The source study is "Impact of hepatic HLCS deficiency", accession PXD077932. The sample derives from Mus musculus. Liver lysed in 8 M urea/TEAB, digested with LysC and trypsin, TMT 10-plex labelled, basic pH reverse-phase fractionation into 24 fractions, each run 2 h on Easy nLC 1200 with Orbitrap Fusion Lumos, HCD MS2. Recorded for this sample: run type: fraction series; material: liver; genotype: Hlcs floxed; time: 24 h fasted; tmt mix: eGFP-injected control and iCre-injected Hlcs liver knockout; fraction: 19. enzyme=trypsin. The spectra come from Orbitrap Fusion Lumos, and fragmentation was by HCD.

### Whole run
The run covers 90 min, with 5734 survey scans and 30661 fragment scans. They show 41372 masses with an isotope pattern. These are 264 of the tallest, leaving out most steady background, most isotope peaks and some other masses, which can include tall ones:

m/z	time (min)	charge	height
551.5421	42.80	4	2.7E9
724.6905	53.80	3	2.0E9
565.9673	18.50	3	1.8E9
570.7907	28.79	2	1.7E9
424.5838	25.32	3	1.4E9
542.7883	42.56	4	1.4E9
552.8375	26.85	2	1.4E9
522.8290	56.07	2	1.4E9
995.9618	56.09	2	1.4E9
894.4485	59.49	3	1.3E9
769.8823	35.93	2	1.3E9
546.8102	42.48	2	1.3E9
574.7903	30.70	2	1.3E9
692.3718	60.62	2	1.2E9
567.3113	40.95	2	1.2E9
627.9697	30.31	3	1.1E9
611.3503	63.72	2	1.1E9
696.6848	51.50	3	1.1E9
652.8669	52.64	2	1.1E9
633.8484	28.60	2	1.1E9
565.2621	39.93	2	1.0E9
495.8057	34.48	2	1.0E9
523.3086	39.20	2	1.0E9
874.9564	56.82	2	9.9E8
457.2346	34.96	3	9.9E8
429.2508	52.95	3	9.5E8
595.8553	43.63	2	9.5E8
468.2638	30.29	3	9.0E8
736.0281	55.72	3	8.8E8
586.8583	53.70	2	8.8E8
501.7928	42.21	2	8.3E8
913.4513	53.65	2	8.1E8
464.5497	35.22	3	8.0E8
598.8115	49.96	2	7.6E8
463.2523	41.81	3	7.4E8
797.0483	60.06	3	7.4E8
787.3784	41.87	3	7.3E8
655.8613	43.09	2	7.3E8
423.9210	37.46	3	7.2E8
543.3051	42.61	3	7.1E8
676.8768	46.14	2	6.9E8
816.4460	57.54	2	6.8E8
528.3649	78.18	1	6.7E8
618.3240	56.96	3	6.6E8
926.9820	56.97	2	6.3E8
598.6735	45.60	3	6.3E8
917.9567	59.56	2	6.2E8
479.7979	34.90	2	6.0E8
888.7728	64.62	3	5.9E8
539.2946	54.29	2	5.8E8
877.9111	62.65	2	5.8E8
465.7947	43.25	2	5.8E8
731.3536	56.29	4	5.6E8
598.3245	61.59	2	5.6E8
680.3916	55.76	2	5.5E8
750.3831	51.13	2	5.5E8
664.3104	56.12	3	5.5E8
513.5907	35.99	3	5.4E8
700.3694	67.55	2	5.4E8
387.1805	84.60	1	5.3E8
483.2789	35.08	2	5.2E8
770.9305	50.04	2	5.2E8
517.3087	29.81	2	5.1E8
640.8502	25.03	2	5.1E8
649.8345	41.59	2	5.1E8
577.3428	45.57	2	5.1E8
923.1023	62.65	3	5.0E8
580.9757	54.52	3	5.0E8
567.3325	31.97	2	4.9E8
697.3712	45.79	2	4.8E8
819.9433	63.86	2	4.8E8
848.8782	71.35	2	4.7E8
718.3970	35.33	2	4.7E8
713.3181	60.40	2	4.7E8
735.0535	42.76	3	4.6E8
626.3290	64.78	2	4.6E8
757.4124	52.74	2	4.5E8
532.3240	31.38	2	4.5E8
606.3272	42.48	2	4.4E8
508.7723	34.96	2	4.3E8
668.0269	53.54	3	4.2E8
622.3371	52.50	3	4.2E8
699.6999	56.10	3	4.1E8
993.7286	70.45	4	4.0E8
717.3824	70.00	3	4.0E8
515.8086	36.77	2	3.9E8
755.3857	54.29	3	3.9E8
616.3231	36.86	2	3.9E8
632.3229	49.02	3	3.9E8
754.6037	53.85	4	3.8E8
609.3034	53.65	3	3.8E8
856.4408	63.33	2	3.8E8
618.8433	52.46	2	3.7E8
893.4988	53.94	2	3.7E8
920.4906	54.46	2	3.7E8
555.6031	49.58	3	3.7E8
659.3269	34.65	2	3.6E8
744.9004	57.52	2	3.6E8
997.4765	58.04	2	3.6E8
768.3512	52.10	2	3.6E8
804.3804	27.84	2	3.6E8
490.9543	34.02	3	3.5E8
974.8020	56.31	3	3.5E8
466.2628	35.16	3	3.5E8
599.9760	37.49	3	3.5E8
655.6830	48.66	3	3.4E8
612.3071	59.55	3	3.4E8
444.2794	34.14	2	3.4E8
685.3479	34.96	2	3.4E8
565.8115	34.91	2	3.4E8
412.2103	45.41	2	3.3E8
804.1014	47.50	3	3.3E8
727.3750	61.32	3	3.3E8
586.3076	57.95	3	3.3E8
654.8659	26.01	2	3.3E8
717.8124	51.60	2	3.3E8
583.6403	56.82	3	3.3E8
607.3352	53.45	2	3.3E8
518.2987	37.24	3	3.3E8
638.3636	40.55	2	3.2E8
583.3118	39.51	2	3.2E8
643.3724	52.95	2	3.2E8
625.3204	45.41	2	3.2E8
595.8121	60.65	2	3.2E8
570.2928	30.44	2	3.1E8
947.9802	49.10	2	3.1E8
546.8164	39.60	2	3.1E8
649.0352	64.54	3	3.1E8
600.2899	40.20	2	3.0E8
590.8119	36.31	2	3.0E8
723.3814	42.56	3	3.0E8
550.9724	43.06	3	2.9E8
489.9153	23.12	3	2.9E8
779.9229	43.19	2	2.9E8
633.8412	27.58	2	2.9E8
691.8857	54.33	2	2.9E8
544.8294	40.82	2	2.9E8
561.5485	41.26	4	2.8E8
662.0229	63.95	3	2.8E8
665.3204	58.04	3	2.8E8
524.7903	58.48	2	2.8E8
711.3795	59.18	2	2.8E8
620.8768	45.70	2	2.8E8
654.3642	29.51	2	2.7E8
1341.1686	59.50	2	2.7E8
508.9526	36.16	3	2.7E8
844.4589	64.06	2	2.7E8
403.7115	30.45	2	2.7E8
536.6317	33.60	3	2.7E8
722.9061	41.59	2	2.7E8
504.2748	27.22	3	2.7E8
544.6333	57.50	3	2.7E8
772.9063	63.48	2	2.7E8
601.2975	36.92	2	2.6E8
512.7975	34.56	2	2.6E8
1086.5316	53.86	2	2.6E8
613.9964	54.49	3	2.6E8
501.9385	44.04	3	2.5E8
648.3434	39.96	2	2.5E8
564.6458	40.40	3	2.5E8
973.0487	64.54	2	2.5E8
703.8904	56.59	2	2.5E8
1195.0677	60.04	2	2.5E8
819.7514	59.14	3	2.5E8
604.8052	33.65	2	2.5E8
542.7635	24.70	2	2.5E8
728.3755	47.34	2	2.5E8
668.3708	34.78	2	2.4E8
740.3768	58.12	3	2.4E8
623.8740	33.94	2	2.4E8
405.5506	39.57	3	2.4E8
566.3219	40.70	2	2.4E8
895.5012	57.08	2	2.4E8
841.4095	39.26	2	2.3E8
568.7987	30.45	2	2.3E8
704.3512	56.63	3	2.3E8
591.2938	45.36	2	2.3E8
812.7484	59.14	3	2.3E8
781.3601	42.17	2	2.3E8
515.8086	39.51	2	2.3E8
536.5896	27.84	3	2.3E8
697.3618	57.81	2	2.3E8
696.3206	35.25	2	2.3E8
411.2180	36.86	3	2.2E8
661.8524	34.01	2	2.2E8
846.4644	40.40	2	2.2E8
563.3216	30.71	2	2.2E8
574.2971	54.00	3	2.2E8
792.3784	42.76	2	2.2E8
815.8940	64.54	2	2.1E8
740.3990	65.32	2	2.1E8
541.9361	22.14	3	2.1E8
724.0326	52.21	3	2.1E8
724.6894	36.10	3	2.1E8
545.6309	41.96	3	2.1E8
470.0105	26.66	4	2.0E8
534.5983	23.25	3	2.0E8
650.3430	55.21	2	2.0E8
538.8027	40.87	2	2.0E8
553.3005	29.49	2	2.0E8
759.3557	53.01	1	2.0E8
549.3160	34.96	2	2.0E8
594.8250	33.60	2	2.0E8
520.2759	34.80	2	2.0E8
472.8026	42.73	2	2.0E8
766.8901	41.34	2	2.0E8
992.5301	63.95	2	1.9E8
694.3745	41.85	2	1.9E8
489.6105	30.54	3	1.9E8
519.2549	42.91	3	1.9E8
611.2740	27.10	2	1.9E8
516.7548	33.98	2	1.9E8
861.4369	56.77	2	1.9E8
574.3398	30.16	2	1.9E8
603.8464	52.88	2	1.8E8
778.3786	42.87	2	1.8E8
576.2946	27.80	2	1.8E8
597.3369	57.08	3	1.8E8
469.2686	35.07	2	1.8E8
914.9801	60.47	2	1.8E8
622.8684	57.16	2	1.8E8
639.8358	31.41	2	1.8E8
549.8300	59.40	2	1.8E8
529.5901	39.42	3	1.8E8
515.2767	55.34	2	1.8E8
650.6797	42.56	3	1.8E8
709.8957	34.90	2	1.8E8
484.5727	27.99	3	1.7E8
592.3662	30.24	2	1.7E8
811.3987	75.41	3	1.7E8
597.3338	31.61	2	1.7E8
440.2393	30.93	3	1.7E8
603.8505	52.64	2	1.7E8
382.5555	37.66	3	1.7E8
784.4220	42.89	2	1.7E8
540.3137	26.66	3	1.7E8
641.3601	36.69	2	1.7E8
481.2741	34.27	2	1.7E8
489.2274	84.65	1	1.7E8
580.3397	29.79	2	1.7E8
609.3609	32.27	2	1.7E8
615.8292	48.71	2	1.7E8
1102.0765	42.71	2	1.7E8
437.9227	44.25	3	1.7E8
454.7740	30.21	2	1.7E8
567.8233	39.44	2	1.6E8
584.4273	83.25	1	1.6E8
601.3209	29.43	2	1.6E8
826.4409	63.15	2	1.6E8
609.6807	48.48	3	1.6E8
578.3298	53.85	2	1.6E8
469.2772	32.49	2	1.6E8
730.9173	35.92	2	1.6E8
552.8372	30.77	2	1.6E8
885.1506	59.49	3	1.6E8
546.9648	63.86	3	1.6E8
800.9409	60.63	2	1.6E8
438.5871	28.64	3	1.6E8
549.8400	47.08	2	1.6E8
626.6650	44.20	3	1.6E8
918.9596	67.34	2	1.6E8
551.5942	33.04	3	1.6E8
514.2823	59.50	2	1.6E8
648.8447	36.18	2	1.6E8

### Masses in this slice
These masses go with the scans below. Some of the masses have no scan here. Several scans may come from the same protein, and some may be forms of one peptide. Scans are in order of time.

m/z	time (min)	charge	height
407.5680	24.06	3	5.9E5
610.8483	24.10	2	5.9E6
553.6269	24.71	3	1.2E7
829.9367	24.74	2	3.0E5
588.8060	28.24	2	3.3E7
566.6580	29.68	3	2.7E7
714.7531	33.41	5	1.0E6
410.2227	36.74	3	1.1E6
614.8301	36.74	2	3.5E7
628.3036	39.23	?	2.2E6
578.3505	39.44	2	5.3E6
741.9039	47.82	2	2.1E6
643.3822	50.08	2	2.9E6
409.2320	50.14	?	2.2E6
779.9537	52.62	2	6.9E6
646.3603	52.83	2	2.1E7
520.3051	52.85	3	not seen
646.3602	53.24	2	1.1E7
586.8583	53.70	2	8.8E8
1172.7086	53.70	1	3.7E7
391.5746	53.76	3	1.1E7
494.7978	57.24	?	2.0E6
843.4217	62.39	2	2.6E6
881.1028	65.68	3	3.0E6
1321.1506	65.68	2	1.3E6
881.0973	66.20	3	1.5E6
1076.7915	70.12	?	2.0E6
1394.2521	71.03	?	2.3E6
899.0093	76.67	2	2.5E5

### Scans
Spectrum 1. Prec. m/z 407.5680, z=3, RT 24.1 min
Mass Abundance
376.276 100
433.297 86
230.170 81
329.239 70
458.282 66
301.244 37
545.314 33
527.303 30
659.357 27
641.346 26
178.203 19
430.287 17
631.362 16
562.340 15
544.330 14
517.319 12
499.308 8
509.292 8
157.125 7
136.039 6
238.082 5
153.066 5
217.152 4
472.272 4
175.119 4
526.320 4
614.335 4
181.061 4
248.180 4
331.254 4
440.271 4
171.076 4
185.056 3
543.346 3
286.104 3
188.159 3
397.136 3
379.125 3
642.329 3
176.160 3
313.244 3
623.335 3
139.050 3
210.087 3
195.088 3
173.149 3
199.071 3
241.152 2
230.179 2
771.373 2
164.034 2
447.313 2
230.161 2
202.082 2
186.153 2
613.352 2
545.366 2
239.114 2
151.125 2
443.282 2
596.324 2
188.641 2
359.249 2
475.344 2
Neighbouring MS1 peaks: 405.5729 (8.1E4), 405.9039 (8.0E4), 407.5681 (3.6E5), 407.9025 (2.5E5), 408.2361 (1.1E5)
First choice: [TMT6plex]-VESNEGK[TMT6plex]
Confidence: confident, 98%
Assigned peaks: 376.276 y1 | 433.297 y2 | 230.170 intact tag | 329.239 b1 | 458.282 b2 | 301.244 a1 | 545.314 b3 | 527.303 b3-H2O | 659.357 b4 | 641.346 b4-H2O | 430.287 a2 | 631.362 a4 | 562.340 y3 | 544.330 y3-H2O | 517.319 a3 | 217.152 y2++ | 440.271 b2-H2O | 642.329 b4-NH3 | 771.373 b5-NH3 | 202.082 SN internal | 188.641 y1++ | 359.249 y1-NH3

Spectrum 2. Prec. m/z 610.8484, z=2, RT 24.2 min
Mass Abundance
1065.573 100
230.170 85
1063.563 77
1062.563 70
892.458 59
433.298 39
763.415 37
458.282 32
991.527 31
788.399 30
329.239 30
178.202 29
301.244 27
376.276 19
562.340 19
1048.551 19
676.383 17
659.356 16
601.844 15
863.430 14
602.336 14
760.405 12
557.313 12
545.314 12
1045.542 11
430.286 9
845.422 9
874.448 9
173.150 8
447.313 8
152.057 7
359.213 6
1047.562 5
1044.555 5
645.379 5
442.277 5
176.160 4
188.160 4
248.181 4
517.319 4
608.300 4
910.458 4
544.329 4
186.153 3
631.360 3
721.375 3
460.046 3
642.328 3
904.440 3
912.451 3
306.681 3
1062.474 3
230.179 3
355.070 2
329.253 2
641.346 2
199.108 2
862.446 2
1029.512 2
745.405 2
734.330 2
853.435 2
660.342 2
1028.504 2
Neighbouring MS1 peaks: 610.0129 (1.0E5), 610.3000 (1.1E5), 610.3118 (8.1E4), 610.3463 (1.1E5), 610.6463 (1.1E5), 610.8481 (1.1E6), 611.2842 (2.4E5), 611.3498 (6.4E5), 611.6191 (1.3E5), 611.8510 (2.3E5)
Same neutral mass as scan 1, at another charge and at about the same time. The peaks in common include scan 1's b1, b2, b3, b4, y1, y2 and y3.
First choice: [TMT6plex]-VESNEGK[TMT6plex]
Confidence: confident, 99%
Assigned peaks: 230.170 intact tag | 892.458 y6 | 433.298 y2 | 763.415 y5 | 458.282 b2 | 788.399 b5 | 329.239 b1 | 301.244 a1 | 376.276 y1 | 562.340 y3 | 676.383 y4 | 659.356 b4 | 601.844 p-H2O++ | 602.336 p-NH3++ | 760.405 a5 | 545.314 b3 | 430.286 a2 | 845.422 b6 | 874.448 y6-H2O | 517.319 a3 | 544.329 y3-H2O | 631.360 a4 | 642.328 b4-NH3 | 641.346 b4-H2O | 745.405 y5-H2O

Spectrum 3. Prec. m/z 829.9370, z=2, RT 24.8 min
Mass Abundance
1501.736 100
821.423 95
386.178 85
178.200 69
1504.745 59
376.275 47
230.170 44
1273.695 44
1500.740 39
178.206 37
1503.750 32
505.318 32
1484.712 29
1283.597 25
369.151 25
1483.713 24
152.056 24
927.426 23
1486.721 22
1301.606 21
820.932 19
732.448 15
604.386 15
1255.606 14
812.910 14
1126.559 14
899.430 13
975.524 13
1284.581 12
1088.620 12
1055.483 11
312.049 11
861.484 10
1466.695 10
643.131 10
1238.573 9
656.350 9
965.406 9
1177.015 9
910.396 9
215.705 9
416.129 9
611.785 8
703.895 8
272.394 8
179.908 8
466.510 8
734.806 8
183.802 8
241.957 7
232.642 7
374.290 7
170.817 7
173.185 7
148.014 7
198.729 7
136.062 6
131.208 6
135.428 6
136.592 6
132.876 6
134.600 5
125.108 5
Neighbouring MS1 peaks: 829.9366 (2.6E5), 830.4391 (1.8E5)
First choice: RGGDGQINEQVEK[TMT6plex]
Confidence: confident, 99%
Assigned peaks: 821.423 p-NH3++ | 386.178 b4 | 376.275 y1 | 230.170 intact tag | 1273.695 y9 | 505.318 y2 | 1283.597 b12 | 369.151 b4-NH3 | 927.426 b9 | 820.932 p-H2O++ | 732.448 y4 | 604.386 y3 | 1255.606 a12 | 899.430 a9 | 975.524 y6 | 1088.620 y7 | 1055.483 b10 | 861.484 y5 | 910.396 b9-NH3

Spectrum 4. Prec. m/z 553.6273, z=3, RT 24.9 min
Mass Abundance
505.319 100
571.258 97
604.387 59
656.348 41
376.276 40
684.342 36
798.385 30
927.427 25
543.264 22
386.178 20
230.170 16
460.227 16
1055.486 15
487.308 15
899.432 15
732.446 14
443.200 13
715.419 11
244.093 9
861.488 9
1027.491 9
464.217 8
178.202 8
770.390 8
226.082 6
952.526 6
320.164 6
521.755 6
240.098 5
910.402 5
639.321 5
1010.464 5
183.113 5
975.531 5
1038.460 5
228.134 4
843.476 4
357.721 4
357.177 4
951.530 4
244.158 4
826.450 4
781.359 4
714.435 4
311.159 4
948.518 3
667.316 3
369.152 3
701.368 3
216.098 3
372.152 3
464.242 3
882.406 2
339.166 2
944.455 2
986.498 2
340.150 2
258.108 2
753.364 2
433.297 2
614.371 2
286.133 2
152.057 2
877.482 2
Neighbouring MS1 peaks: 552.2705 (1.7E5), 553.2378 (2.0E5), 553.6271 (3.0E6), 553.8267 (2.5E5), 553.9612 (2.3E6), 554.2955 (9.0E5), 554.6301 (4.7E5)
The same neutral mass as scan 3, at another charge and at about the same time. Recurring here: that scan's b9, b10, y1, y2, y3, y4, y5 and y6.
First choice: RGGDGQINEQVEK[TMT6plex]
Confidence: confident, 99%
Assigned peaks: 505.319 y2 | 571.258 b6 | 604.387 y3 | 656.348 a7 | 376.276 y1 | 684.342 b7 | 798.385 b8 | 927.427 b9 | 543.264 a6 | 386.178 b4 | 230.170 intact tag | 1055.486 b10 | 487.308 y2-H2O | 899.432 a9 | 732.446 y4 | 443.200 b5 | 715.419 y4-NH3 | 244.093 NE internal | 861.488 y5 | 1027.491 a10 | 464.217 b9++ | 770.390 a8 | 226.082 NE-H2O internal | 240.098 EQ-H2O internal | 910.402 b9-NH3 | 975.531 y6 | 1038.460 b10-NH3 | 228.134 IN internal | 843.476 y5-H2O | 357.721 y4-H2O++ | 357.177 INE internal | 244.158 y2-H2O++ | 781.359 b8-NH3 | 714.435 y4-H2O | 667.316 b7-NH3 | 369.152 b4-NH3 | 216.098 NE-CO internal | 372.152 NEQ internal | 339.166 INE-H2O internal | 258.108 EQ internal | 286.133 b6++

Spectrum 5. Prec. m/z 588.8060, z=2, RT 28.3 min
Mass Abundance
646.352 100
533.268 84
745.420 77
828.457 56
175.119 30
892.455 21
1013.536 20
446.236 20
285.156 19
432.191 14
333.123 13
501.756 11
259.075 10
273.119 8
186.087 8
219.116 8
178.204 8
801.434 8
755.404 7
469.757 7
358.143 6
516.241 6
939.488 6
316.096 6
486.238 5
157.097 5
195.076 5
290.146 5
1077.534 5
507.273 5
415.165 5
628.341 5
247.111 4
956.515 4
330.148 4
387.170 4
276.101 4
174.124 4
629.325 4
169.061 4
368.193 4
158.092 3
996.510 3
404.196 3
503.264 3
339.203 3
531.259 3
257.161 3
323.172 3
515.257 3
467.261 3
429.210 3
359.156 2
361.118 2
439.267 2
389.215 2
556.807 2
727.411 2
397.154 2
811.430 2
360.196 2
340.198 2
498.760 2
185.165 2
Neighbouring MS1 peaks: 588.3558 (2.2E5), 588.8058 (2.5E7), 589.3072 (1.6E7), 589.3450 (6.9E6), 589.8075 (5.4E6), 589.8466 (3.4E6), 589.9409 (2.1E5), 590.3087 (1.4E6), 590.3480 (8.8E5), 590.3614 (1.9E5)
First choice: VGQM[Oxidation]VISGVDR
Confidence: confident, 99%
Assigned peaks: 646.352 y6 | 533.268 y5 | 745.420 y7 | 828.457 y8-CH4SO | 175.119 y1 | 892.455 y8 | 1013.536 y10-CH4SO | 446.236 y4 | 285.156 b3 | 432.191 b4 | 333.123 GQM[Oxidation] internal | 501.756 y9-H2O++ | 273.119 y2-NH3 | 186.087 GQ internal | 219.116 M[Oxidation]V-CO internal | 516.241 y5-NH3 | 157.097 b2 | 290.146 y2 | 1077.534 y10 | 415.165 b4-NH3 | 628.341 y6-H2O | 247.111 M[Oxidation]V internal | 956.515 y9-CH4SO | 276.101 QM[Oxidation] internal | 629.325 y6-NH3 | 368.193 b4-CH4SO | 158.092 y1-NH3 | 404.196 a4 | 503.264 a5 | 531.259 b5 | 257.161 a3 | 515.257 y5-H2O | 467.261 b5-CH4SO | 429.210 y4-NH3 | 359.156 SGVD internal | 389.215 y3 | 556.807 p-CH4SO++ | 727.411 y7-H2O | 360.196 M[Oxidation]VI internal

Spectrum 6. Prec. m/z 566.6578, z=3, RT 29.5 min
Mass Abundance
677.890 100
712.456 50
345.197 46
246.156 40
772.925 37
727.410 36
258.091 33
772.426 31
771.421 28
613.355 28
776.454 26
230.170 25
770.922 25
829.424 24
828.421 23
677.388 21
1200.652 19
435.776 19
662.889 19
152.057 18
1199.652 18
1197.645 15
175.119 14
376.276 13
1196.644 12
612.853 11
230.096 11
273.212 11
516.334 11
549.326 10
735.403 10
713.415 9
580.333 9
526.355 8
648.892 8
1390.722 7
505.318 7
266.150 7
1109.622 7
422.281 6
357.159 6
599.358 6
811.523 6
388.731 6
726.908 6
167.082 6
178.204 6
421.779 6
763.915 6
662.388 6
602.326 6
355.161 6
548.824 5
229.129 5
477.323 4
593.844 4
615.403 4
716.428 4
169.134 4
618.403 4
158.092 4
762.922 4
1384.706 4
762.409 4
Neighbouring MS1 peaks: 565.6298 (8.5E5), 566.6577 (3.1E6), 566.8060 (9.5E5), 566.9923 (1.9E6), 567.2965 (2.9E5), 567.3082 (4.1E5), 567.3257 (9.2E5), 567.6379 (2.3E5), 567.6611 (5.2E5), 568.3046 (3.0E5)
First choice: [TMT6plex]-DPAK[TMT6plex]PEQVEAR
Confidence: confident, 99%
Assigned peaks: 345.197 b1 | 246.156 y2 | 230.170 intact tag | 829.424 y7 13C | 828.421 y7 | 677.388 y10++ | 435.776 b4++ | 175.119 y1 | 612.853 b7++ | 526.355 PAK[TMT6plex] internal | 726.908 b9++ | 662.388 b8++ | 602.326 y5 | 355.161 PEQ internal | 548.824 b6++ | 229.129 y2-NH3 | 158.092 y1-NH3

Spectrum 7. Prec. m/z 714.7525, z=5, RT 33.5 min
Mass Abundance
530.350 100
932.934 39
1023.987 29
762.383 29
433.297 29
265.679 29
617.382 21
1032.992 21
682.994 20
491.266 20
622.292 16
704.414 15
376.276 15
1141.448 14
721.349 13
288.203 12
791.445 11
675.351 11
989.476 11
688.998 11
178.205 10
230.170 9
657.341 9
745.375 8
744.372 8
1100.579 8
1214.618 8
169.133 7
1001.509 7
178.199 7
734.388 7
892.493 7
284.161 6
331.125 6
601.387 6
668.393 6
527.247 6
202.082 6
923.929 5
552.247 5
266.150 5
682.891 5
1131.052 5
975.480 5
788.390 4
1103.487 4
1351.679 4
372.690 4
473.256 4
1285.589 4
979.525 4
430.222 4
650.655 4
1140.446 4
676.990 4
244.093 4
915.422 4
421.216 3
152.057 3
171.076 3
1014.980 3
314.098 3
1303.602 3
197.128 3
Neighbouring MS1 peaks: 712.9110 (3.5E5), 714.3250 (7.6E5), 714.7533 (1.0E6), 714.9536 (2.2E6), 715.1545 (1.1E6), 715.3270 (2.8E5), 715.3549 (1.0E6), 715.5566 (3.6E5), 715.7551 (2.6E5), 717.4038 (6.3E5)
First choice: [TMT6plex]-SSSPSSPAAVNHHSSSDISPVSNESTSSSPGK[TMT6plex]
Confidence: confident, 99%
Assigned peaks: 530.350 y3 | 932.934 b17++ | 1023.987 b19-H2O++ | 762.383 b6 | 433.297 y2 | 265.679 y3++ | 617.382 y4 | 1032.992 b19++ | 491.266 b3 | 622.292 b17+++ | 704.414 y5 | 376.276 y1 | 721.349 b20+++ | 791.445 y6 | 675.351 b5 | 989.476 b18++ | 688.998 b19+++ | 230.170 intact tag | 657.341 b5-H2O | 744.372 b6-H2O | 1100.579 b10 | 1214.618 b11 | 169.133 PV-CO internal | 1001.509 b9 | 734.388 a6 | 892.493 y7 | 284.161 SPV internal | 331.125 SNE internal | 527.247 PVSNE internal | 202.082 SN internal | 923.929 b17-H2O++ | 266.150 SPV-H2O internal | 1131.052 b21++ | 788.390 b14++ | 1351.679 b12 | 473.256 b3-H2O | 979.525 y8 | 244.093 NE internal | 197.128 PV internal

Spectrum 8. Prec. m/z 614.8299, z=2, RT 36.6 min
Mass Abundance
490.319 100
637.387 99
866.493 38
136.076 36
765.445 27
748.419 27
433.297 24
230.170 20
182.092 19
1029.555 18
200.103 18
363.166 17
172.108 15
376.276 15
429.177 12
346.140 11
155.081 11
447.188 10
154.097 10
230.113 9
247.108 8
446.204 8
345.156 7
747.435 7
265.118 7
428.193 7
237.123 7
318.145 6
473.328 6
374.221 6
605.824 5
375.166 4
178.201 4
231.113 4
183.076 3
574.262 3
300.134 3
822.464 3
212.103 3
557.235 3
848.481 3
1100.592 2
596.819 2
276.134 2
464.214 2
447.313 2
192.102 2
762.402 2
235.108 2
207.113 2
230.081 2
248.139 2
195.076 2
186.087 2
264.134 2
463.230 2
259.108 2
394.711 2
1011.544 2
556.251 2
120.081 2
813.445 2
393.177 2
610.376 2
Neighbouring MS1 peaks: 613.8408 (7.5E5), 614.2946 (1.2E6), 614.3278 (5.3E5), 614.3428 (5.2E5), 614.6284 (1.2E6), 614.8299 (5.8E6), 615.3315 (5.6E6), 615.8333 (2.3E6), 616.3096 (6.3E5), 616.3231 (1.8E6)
First choice: QAYTQFGGK[TMT6plex]
Confidence: confident, 99%
Assigned peaks: 490.319 y3 | 637.387 y4 | 866.493 y6 | 136.076 imm. Y | 765.445 y5 | 748.419 y5-NH3 | 433.297 y2 | 230.170 intact tag | 182.092 b2-H2O | 1029.555 y7 | 200.103 b2 | 363.166 b3 | 172.108 a2 | 376.276 y1 | 346.140 b3-NH3 | 447.188 b4-NH3 | 230.113 TQ internal | 247.108 YT-H2O internal | 446.204 b4-H2O | 345.156 b3-H2O | 265.118 YT internal | 237.123 YT-CO internal | 605.824 p-H2O++ | 375.166 YTQ-H2O internal | 183.076 b2-NH3 | 574.262 b5-H2O | 212.103 TQ-H2O internal | 848.481 y6-H2O | 1100.592 y8 | 276.134 QF internal | 464.214 b4 | 235.108 AY internal | 207.113 AY-CO internal | 248.139 QF-CO internal | 1011.544 y7-H2O | 120.081 imm. F | 393.177 YTQ internal

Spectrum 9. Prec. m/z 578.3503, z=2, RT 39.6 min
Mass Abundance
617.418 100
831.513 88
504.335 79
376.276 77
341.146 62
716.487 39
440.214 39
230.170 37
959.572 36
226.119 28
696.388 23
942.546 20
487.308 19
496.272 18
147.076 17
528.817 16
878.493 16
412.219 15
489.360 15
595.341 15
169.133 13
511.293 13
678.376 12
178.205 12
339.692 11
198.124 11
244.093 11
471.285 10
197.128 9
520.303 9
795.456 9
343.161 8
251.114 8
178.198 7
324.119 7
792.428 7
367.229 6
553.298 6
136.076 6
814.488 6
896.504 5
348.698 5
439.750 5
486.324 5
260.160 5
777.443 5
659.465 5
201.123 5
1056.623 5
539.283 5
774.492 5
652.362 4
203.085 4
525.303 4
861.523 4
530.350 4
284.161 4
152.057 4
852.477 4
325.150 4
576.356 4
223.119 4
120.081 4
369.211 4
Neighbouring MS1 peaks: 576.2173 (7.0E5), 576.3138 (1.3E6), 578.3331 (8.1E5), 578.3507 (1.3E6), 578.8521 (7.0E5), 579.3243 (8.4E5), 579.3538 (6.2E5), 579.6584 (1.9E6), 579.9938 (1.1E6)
First choice: VPQDVLQK[TMT6plex]
Confidence: confident, 99%
Assigned peaks: 617.418 y3 | 831.513 y5 | 504.335 y2 | 376.276 y1 | 341.146 PQD internal | 716.487 y4 | 440.214 b4 | 230.170 intact tag | 959.572 y6 | 226.119 PQ internal | 942.546 y6-NH3 | 487.308 y2-NH3 | 528.817 y7++ | 412.219 a4 | 169.133 a2 | 198.124 PQ-CO internal | 244.093 QD internal | 471.285 y6-H2O++ | 197.128 b2 | 520.303 y7-NH3++ | 343.161 QDV internal | 553.298 PQDVL internal | 814.488 y5-NH3 | 486.324 y2-H2O | 1056.623 y7 | 539.283 b5 | 652.362 b6

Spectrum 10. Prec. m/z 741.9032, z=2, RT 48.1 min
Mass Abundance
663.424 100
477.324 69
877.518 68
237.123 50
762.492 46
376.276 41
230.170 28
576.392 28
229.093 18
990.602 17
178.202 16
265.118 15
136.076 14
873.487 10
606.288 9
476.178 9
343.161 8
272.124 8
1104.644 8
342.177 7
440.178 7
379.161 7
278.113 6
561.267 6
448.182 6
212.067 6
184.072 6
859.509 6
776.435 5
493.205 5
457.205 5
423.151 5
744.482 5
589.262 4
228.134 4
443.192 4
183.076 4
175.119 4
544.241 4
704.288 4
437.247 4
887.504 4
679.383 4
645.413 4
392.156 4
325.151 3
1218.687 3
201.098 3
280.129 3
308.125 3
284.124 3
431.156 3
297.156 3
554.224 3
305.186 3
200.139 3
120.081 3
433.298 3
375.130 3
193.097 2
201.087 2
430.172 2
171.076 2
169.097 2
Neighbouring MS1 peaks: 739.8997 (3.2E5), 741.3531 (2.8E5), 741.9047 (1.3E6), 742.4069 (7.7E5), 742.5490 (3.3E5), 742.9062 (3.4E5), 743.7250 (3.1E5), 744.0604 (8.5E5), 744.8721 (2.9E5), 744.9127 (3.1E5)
First choice: TYNNLDVSVTK[TMT6plex]
Confidence: confident, 99%
Assigned peaks: 663.424 y4 | 477.324 y2 | 877.518 y6 | 237.123 a2 | 762.492 y5 | 376.276 y1 | 230.170 intact tag | 576.392 y3 | 229.093 NN internal | 990.602 y7 | 265.118 b2 | 136.076 imm. Y | 606.288 b5 | 476.178 b4-NH3 | 343.161 NLD internal | 1104.644 y8 | 342.177 NNL internal | 379.161 b3 | 278.113 YN internal | 859.509 y6-H2O | 493.205 b4 | 457.205 NNLD internal | 744.482 y5-H2O | 589.262 b5-NH3 | 228.134 NL internal | 704.288 b6-NH3 | 645.413 y4-H2O | 392.156 YNN internal | 1218.687 y9 | 201.098 NN-CO internal | 200.139 NL-CO internal

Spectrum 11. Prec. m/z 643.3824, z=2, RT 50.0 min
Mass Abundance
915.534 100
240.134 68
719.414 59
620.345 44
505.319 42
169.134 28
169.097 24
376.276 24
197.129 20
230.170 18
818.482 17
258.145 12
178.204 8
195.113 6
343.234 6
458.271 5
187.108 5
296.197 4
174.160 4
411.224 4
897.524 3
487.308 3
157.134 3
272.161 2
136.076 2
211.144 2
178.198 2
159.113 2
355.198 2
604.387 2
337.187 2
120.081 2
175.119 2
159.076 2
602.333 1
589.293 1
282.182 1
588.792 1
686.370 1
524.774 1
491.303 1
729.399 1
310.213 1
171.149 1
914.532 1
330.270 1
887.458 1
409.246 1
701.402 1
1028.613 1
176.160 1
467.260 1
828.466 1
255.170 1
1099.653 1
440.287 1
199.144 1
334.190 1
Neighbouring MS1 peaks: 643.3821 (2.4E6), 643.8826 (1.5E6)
First choice: VSALPVVDEK[TMT6plex]
Confidence: confident, 99%
Assigned peaks: 915.534 y6 | 240.134 b3-H2O | 719.414 y4 | 620.345 y3 | 505.319 y2 | 169.134 PV-CO internal | 169.097 b2-H2O | 376.276 y1 | 197.129 PV internal | 230.170 intact tag | 818.482 y5 | 258.145 b3 | 458.271 y6++ | 187.108 b2 | 296.197 PVV internal | 411.224 PVVD internal | 897.524 y6-H2O | 487.308 y2-H2O | 272.161 SAL internal | 211.144 LP internal | 159.113 a2 | 159.076 SA internal | 602.333 y3-H2O | 282.182 ALP internal | 310.213 LPV internal | 171.149 VV-CO internal | 701.402 y4-H2O | 1028.613 y7 | 1099.653 y8 | 199.144 VV internal

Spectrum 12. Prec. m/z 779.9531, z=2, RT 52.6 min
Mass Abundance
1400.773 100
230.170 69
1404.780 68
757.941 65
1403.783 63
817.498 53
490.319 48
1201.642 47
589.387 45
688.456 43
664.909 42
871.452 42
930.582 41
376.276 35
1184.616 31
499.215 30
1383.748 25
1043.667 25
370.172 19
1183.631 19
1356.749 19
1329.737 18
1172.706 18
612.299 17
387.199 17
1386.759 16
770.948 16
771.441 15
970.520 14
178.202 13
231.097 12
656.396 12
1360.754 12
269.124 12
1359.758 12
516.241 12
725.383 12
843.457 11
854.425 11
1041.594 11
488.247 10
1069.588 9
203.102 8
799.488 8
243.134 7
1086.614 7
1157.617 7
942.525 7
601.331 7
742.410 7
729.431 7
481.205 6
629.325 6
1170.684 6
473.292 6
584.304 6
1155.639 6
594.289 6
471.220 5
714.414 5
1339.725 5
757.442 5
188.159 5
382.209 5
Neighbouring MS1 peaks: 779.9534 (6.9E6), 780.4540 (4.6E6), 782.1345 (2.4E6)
First choice: TERELLEVVNK[TMT6plex]
Confidence: confident, 99%
Assigned peaks: 230.170 intact tag | 817.498 y5 | 490.319 y2 | 589.387 y3 | 688.456 y4 | 664.909 y9++ | 871.452 b7 | 930.582 y6 | 376.276 y1 | 499.215 b4-NH3 | 1043.667 y7 | 370.172 b3-NH3 | 1183.631 b10 | 1172.706 y8 | 612.299 b5-NH3 | 387.199 b3 | 770.948 p-H2O++ | 771.441 p-NH3++ | 970.520 b8 | 231.097 b2 | 656.396 y9-NH3++ | 516.241 b4 | 725.383 b6-NH3 | 843.457 a7 | 854.425 b7-NH3 | 1041.594 a9 | 488.247 a4 | 1069.588 b9 | 203.102 a2 | 799.488 y5-H2O | 243.134 EL internal | 942.525 a8 | 601.331 a5 | 742.410 b6 | 729.431 y10++ | 629.325 b5 | 473.292 y2-NH3 | 1155.639 a10 | 714.414 a6

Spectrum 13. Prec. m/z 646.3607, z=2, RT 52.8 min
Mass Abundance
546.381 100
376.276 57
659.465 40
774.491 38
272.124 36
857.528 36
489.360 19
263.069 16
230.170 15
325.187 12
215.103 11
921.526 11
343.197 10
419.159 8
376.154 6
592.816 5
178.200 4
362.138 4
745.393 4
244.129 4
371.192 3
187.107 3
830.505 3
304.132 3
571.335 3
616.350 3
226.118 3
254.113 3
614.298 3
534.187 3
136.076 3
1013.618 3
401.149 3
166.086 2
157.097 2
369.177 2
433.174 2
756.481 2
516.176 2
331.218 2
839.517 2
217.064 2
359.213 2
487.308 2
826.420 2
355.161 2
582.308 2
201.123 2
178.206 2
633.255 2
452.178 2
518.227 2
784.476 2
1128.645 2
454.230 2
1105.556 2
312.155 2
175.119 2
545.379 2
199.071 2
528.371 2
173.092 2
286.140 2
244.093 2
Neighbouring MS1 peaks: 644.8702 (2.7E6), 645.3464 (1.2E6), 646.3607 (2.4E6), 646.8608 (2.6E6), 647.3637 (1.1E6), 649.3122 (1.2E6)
First choice: VDGVM[Oxidation]DLGIK[TMT6plex]
Confidence: confident, 99%
Assigned peaks: 546.381 y3 | 376.276 y1 | 659.465 y4 | 774.491 y5 | 272.124 b3 | 857.528 y6-CH4SO | 489.360 y2 | 263.069 M[Oxidation]D internal | 230.170 intact tag | 215.103 b2 | 921.526 y6 | 343.197 a4 | 419.159 DGVM[Oxidation] internal | 376.154 M[Oxidation]DL internal | 362.138 VM[Oxidation]D internal | 244.129 a3 | 371.192 b4 | 187.107 a2 | 304.132 GVM[Oxidation] internal | 254.113 b3-H2O | 1013.618 y8-CH4SO | 157.097 GV internal | 433.174 M[Oxidation]DLG internal | 756.481 y5-H2O | 633.255 b6 | 518.227 b5 | 1128.645 y9-CH4SO | 454.230 b5-CH4SO | 528.371 y3-H2O | 286.140 DLG internal

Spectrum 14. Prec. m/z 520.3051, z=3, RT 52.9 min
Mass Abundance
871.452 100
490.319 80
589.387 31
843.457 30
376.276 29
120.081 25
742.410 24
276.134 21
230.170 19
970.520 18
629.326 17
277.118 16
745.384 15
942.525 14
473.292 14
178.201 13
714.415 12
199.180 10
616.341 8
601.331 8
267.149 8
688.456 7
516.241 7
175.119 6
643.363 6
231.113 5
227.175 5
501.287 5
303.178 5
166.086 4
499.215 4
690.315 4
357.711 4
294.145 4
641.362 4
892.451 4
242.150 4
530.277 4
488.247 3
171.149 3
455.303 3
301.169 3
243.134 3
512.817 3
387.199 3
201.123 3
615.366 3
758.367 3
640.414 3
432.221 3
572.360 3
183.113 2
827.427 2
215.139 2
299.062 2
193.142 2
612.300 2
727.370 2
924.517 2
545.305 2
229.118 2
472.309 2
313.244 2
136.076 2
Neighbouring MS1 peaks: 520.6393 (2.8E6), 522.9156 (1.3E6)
Same neutral mass as scan 12, at another charge and at about the same time. Recurring here: that scan's b5, b6, b7, b8, y1, y2, y3 and y4.
First choice: TERELLEVVNK[TMT6plex]
Confidence: confident, 99%
Assigned peaks: 871.452 b7 | 490.319 y2 | 589.387 y3 | 843.457 a7 | 376.276 y1 | 742.410 b6 | 230.170 intact tag | 970.520 b8 | 629.326 b5 | 942.525 a8 | 473.292 y2-NH3 | 714.415 a6 | 199.180 LL-CO internal | 601.331 a5 | 688.456 y4 | 516.241 b4 | 227.175 LL internal | 499.215 b4-NH3 | 488.247 a4 | 243.134 EL internal | 387.199 b3 | 201.123 EV-CO internal | 572.360 y3-NH3 | 215.139 EL-CO internal | 612.300 b5-NH3 | 229.118 EV internal | 472.309 y2-H2O

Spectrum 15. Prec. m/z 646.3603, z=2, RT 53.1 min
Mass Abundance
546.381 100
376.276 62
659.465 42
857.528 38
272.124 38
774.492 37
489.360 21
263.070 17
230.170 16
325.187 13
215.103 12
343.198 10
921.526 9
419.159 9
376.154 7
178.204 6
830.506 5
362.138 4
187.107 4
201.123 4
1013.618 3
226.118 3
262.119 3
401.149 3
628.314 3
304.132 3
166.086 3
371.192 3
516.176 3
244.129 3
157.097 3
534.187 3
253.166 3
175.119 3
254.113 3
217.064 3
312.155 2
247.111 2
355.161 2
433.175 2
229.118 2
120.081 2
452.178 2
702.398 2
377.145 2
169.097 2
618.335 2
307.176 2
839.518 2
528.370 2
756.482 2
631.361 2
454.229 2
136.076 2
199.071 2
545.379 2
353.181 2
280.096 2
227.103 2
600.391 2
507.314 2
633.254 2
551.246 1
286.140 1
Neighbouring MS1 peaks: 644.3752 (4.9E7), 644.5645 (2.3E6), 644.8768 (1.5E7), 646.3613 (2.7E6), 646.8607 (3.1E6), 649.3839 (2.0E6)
Same precursor as scan 13 and at about the same time. Shared peaks include scan 13's b4, b6, y1, y2, y3, y4, y5 and y6.
First choice: VDGVM[Oxidation]DLGIK[TMT6plex]
Confidence: confident, 99%
Assigned peaks: 546.381 y3 | 376.276 y1 | 659.465 y4 | 857.528 y6-CH4SO | 272.124 b3 | 774.492 y5 | 489.360 y2 | 263.070 M[Oxidation]D internal | 230.170 intact tag | 215.103 b2 | 343.198 a4 | 921.526 y6 | 419.159 DGVM[Oxidation] internal | 376.154 M[Oxidation]DL internal | 362.138 VM[Oxidation]D internal | 187.107 a2 | 201.123 DL-CO internal | 1013.618 y8-CH4SO | 304.132 GVM[Oxidation] internal | 371.192 b4 | 244.129 a3 | 157.097 GV internal | 254.113 b3-H2O | 247.111 VM[Oxidation] internal | 433.175 M[Oxidation]DLG internal | 229.118 DL internal | 528.370 y3-H2O | 756.482 y5-H2O | 454.229 b5-CH4SO | 353.181 b4-H2O | 633.254 b6 | 286.140 DLG internal

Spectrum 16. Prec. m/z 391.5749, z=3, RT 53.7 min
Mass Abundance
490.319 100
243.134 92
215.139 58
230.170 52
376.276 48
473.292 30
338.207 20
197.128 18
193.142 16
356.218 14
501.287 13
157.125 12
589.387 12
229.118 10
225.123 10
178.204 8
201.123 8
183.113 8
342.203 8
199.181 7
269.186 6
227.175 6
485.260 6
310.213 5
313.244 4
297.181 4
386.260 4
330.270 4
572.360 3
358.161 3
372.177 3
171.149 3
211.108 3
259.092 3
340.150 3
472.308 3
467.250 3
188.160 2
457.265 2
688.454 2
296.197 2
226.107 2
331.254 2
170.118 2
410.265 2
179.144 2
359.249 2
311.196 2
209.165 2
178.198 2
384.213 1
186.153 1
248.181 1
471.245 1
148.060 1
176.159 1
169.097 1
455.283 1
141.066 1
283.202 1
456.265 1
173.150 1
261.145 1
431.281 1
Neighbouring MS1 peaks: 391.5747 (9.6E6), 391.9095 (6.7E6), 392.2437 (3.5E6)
Compared with scan 12, this peptide measures about 386.19 Da lighter. The peaks in common include that scan's y1, y2, y3 and y4. Moved by the same mass: that scan's b5 to 243.134 (b2 here), b6 to 356.218 (b3 here), b7 to 485.260 (b4 here).
First choice: ELLEVVNK[TMT6plex]
Confidence: confident, 99%
Assigned peaks: 490.319 y2 | 243.134 b2 | 215.139 a2 | 230.170 intact tag | 376.276 y1 | 473.292 y2-NH3 | 338.207 b3-H2O | 356.218 b3 | 589.387 y3 | 229.118 EV internal | 225.123 b2-H2O | 201.123 EV-CO internal | 342.203 LEV internal | 199.181 LL-CO internal | 227.175 LL internal | 485.260 b4 | 572.360 y3-NH3 | 211.108 EV-H2O internal | 472.308 y2-H2O | 467.250 b4-H2O | 457.265 a4 | 688.454 y4 | 359.249 y1-NH3 | 455.283 LLEV internal

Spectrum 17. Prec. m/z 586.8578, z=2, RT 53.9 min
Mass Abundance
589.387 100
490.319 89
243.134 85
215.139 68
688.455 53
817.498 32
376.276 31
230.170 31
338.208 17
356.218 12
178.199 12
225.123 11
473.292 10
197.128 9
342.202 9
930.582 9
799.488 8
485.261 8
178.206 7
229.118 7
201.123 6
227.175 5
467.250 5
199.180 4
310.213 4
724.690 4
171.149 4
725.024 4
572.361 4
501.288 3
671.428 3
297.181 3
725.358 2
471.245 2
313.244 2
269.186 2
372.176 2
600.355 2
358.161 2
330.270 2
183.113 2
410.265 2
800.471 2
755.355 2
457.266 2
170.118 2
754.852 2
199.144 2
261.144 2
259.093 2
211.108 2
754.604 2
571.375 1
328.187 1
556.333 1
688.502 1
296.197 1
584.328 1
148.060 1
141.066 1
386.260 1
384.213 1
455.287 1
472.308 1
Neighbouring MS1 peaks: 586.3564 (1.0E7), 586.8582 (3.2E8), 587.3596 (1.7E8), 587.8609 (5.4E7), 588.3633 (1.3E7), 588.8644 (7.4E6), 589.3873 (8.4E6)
Same neutral mass as scan 16, in a different charge state and at about the same time. Shared peaks include scan 16's b2, b3, b4, y1, y2, y3 and y4.
First choice: ELLEVVNK[TMT6plex]
Confidence: confident, 99%
Assigned peaks: 589.387 y3 | 490.319 y2 | 243.134 b2 | 215.139 a2 | 688.455 y4 | 817.498 y5 | 376.276 y1 | 230.170 intact tag | 338.208 b3-H2O | 356.218 b3 | 225.123 b2-H2O | 473.292 y2-NH3 | 342.202 LEV internal | 930.582 y6 | 799.488 y5-H2O | 485.261 b4 | 229.118 EV internal | 201.123 EV-CO internal | 227.175 LL internal | 467.250 b4-H2O | 199.180 LL-CO internal | 171.149 VV-CO internal | 572.361 y3-NH3 | 671.428 y4-NH3 | 800.471 y5-NH3 | 457.266 a4 | 199.144 VV internal | 211.108 EV-H2O internal | 571.375 y3-H2O | 328.187 EVV internal | 556.333 a5 | 584.328 b5 | 455.287 LLEV internal | 472.308 y2-H2O

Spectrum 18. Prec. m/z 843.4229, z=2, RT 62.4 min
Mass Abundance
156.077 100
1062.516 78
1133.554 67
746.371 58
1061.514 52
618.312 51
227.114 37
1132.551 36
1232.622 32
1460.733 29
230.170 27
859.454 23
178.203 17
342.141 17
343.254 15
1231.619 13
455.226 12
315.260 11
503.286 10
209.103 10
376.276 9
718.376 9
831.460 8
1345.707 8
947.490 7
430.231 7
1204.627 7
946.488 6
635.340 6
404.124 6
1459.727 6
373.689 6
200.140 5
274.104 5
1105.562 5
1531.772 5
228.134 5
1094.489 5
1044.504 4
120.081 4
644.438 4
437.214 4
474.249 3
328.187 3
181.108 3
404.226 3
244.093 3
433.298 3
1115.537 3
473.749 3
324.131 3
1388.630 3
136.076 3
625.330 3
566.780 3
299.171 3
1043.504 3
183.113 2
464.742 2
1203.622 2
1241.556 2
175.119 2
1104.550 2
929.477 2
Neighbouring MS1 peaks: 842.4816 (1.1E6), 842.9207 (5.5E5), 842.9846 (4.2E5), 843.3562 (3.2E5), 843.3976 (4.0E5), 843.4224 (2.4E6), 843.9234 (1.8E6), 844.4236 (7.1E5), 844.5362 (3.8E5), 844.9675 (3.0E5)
First choice: [TMT6plex]-IC[Carbamidomethyl]DQISDAVLDAH
Confidence: confident, 99%
Assigned peaks: 156.077 y1 | 746.371 b4 | 1061.514 b7 | 618.312 b3 | 227.114 y2 | 1132.551 b8 | 230.170 intact tag | 859.454 b5 | 342.141 y3 | 343.254 b1 | 1231.619 b9 | 455.226 y4 | 315.260 a1 | 503.286 b2 | 209.103 y2-H2O | 718.376 a4 | 831.460 a5 | 947.490 b6 13C | 946.488 b6 | 404.124 C[Carbamidomethyl]DQ internal | 1459.727 b11 | 274.104 SDA internal | 437.214 y4-H2O | 328.187 VLD internal | 244.093 DQ internal | 324.131 y3-H2O | 625.330 y6 | 1043.504 b7-H2O | 1203.622 a9 | 1104.550 a8

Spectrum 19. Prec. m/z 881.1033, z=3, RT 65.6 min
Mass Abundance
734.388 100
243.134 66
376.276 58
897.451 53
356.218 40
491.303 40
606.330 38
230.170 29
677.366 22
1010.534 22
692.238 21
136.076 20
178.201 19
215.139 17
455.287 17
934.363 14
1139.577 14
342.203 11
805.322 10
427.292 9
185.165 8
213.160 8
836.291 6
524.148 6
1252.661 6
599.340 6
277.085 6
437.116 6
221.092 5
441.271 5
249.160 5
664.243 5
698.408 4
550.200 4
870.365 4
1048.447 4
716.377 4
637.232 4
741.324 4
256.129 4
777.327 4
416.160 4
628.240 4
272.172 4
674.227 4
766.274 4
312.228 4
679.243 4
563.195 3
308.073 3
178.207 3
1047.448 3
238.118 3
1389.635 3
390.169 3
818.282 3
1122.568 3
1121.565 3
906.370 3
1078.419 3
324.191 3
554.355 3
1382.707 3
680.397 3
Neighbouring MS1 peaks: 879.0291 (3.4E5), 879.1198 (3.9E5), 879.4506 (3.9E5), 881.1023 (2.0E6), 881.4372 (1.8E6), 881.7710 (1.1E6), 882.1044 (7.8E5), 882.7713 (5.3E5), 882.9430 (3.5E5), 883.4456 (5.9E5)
First choice: LELVVGSPASC[Carbamidomethyl]M[Oxidation]ELELYGADDK[TMT6plex]
Confidence: probable, 95%
Assigned peaks: 734.388 y5 | 243.134 b2 | 376.276 y1 | 897.451 y6 | 356.218 b3 | 491.303 y2 | 606.330 y3 | 230.170 intact tag | 677.366 y4 | 1010.534 y7 | 692.238 PASC[Carbamidomethyl]M[Oxidation]E internal | 136.076 imm. Y | 215.139 a2 | 455.287 b4 | 1139.577 y8 | 342.203 ELV internal | 427.292 a4 | 185.165 LV-CO internal | 213.160 LV internal | 524.148 SC[Carbamidomethyl]M[Oxidation]E internal | 1252.661 y9 | 277.085 M[Oxidation]E internal | 437.116 C[Carbamidomethyl]M[Oxidation]E internal | 221.092 YG internal | 441.271 ELVV internal | 698.408 b7 | 550.200 C[Carbamidomethyl]M[Oxidation]EL internal | 716.377 y5-H2O | 256.129 SPA internal | 416.160 PASC[Carbamidomethyl] internal | 312.228 LVV internal | 563.195 PASC[Carbamidomethyl]M[Oxidation] internal | 308.073 C[Carbamidomethyl]M[Oxidation] internal | 238.118 SPA-H2O internal | 1389.635 b13 | 390.169 M[Oxidation]EL internal | 1122.568 y8-H2O 13C | 1121.565 y8-H2O | 324.191 ELV-H2O internal | 554.355 b5 | 680.397 b7-H2O

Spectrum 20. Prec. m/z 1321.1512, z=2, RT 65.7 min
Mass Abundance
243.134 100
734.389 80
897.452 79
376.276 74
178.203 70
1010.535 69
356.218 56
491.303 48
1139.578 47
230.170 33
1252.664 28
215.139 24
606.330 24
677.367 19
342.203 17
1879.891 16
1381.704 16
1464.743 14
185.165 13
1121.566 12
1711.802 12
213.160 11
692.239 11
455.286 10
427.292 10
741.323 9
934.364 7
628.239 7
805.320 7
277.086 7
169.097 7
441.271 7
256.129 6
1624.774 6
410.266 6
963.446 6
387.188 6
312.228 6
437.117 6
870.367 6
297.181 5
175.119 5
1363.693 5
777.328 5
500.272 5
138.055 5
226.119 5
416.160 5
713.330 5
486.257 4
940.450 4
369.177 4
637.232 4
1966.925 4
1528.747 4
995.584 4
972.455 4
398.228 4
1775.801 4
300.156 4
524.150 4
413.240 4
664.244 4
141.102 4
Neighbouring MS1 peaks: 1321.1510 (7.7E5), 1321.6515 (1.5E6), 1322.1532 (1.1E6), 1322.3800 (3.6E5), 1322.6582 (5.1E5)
The same neutral mass as scan 19, at another charge and at about the same time. Recurring here: that scan's y2, y3, y4, y5, y6, y7, y8 and y9.
First choice: LELVVGSPASC[Carbamidomethyl]M[Oxidation]ELELYGADDK[TMT6plex]
Confidence: confident, 99%
Assigned peaks: 243.134 b2 | 734.389 y5 | 897.452 y6 | 376.276 y1 | 1010.535 y7 | 356.218 b3 | 491.303 y2 | 1139.578 y8 | 230.170 intact tag | 1252.664 y9 | 215.139 a2 | 606.330 y3 | 677.367 y4 | 342.203 ELV internal | 1879.891 y15-CH4SO | 1381.704 y10 | 1464.743 y11-CH4SO | 185.165 LV-CO internal | 1121.566 y8-H2O | 1711.802 y13-CH4SO | 213.160 LV internal | 692.239 PASC[Carbamidomethyl]M[Oxidation]E internal | 455.286 b4 | 427.292 a4 | 277.086 M[Oxidation]E internal | 169.097 PA internal | 441.271 ELVV internal | 256.129 SPA internal | 1624.774 y12-CH4SO | 963.446 y15-H2O++ | 312.228 LVV internal | 437.117 C[Carbamidomethyl]M[Oxidation]E internal | 1363.693 y10-H2O | 416.160 PASC[Carbamidomethyl] internal | 940.450 y15-CH4SO++ | 1966.925 y16-CH4SO | 1528.747 y11 | 972.455 y15++ | 1775.801 y13 | 524.150 SC[Carbamidomethyl]M[Oxidation]E internal | 141.102 PA-CO internal

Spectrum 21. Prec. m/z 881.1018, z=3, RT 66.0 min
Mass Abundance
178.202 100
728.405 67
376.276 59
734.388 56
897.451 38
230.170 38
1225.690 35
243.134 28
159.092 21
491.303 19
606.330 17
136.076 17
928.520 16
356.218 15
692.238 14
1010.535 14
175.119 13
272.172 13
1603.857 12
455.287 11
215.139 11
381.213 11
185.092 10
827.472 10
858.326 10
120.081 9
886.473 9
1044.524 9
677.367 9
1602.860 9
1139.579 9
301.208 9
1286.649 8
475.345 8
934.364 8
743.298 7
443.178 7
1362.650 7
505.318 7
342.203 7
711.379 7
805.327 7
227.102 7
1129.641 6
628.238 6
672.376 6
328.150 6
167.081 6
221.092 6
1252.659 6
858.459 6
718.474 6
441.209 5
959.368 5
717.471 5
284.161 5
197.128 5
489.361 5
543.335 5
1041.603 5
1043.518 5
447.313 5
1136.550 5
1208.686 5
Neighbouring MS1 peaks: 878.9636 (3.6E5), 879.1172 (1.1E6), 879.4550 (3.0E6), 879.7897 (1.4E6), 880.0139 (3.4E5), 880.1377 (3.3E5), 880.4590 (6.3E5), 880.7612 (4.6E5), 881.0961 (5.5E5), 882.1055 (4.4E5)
Same neutral mass as scan 20, at another charge and at about the same time. The peaks in common include that scan's y2, y3, y4, y5, y6, y7, y8 and y9.
First choice: LELVVGSPASC[Carbamidomethyl]M[Oxidation]ELELYGADDK[TMT6plex]
Confidence: probable, 95%
Assigned peaks: 376.276 y1 | 734.388 y5 | 897.451 y6 | 230.170 intact tag | 243.134 b2 | 491.303 y2 | 606.330 y3 | 136.076 imm. Y | 356.218 b3 | 692.238 PASC[Carbamidomethyl]M[Oxidation]E internal | 1010.535 y7 | 455.287 b4 | 215.139 a2 | 677.367 y4 | 1139.579 y8 | 342.203 ELV internal | 1252.659 y9

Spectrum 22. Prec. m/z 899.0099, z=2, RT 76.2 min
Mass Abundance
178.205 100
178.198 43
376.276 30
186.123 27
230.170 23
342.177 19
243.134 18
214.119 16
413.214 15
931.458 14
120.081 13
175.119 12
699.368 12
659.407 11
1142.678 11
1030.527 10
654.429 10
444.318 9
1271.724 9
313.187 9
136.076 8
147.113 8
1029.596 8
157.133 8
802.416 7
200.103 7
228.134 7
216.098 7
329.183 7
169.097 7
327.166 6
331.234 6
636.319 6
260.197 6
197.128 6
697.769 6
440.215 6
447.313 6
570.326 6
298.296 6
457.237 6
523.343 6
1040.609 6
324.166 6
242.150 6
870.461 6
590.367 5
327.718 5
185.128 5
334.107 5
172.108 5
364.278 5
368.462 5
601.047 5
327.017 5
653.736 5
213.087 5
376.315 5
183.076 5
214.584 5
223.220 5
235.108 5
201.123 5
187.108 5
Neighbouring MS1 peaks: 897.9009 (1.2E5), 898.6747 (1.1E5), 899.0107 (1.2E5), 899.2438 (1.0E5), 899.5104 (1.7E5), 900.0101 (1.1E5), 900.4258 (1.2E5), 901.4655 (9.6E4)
First choice: unidentified

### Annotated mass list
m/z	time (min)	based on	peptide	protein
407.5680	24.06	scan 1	[TMT6plex]-VESNEGK[TMT6plex]	C8b
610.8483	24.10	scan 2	[TMT6plex]-VESNEGK[TMT6plex]	C8b
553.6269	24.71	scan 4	RGGDGQINEQVEK[TMT6plex]	Pex14
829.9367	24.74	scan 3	RGGDGQINEQVEK[TMT6plex]	Pex14
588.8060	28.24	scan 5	VGQM[Oxidation]VISGVDR	Plin3
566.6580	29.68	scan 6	[TMT6plex]-DPAK[TMT6plex]PEQVEAR	Plin3
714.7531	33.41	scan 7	[TMT6plex]-SSSPSSPAAVNHHSSSDISPVSNESTSSSPGK[TMT6plex]	Pex14
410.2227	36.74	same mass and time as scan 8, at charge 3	QAYTQFGGK[TMT6plex]	Psma4
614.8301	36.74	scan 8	QAYTQFGGK[TMT6plex]	Psma4
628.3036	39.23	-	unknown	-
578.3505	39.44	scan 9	VPQDVLQK[TMT6plex]	Sephs1
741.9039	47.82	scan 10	TYNNLDVSVTK[TMT6plex]	Prkag1
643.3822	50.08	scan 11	VSALPVVDEK[TMT6plex]	Prkag1
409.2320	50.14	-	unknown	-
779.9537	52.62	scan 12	TERELLEVVNK[TMT6plex]	Mat1a
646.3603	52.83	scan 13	VDGVM[Oxidation]DLGIK[TMT6plex]	C8b
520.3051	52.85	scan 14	TERELLEVVNK[TMT6plex]	Mat1a
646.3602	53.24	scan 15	VDGVM[Oxidation]DLGIK[TMT6plex]	C8b
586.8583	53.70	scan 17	ELLEVVNK[TMT6plex]	Mat1a
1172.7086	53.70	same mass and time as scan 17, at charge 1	ELLEVVNK[TMT6plex]	Mat1a
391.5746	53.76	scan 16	ELLEVVNK[TMT6plex]	Mat1a
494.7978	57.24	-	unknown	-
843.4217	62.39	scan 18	[TMT6plex]-IC[Carbamidomethyl]DQISDAVLDAH	Mat1a (or a close relative)
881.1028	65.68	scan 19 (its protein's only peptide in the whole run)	LELVVGSPASC[Carbamidomethyl]M[Oxidation]ELELYGADDK[TMT6plex]	Tbcb (rests on one peptide)
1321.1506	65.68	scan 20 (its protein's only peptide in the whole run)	LELVVGSPASC[Carbamidomethyl]M[Oxidation]ELELYGADDK[TMT6plex]	Tbcb (rests on one peptide)
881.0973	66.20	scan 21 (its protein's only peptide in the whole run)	LELVVGSPASC[Carbamidomethyl]M[Oxidation]ELELYGADDK[TMT6plex]	Tbcb (rests on one peptide)
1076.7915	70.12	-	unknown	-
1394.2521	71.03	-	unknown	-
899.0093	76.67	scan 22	unknown	-

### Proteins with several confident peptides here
- Scans 1, 2, 13 and 15: 2 peptides of Complement component C8 beta chain (C8b, Q8BH35). These scans cover residues 259-275 of its 589 residues.
- Scans 3, 4 and 7: 2 peptides of Peroxisomal membrane protein PEX14 (Pex14, Q9R0A0). These scans cover residues 247-278 and 350-362 of its 376 residues.
- Scans 5 and 6: 2 peptides of Perilipin-3 (Plin3, Q9DBG5). These scans cover residues 185-195 and 319-329 of its 437 residues.
- Scans 10 and 11: 2 peptides of 5'-AMP-activated protein kinase subunit gamma-1 (Prkag1, O54950). These scans cover residues 224-233 and 253-263 of its 330 residues.
- Scans 12, 14, 16, 17 and 18: 3 peptides of S-adenosylmethionine synthase isoform type-1 (Mat1a, Q91X83). These scans cover residues 34-46 and 342-352 of its 396 residues. 1 of the peptides could also come from a close relative.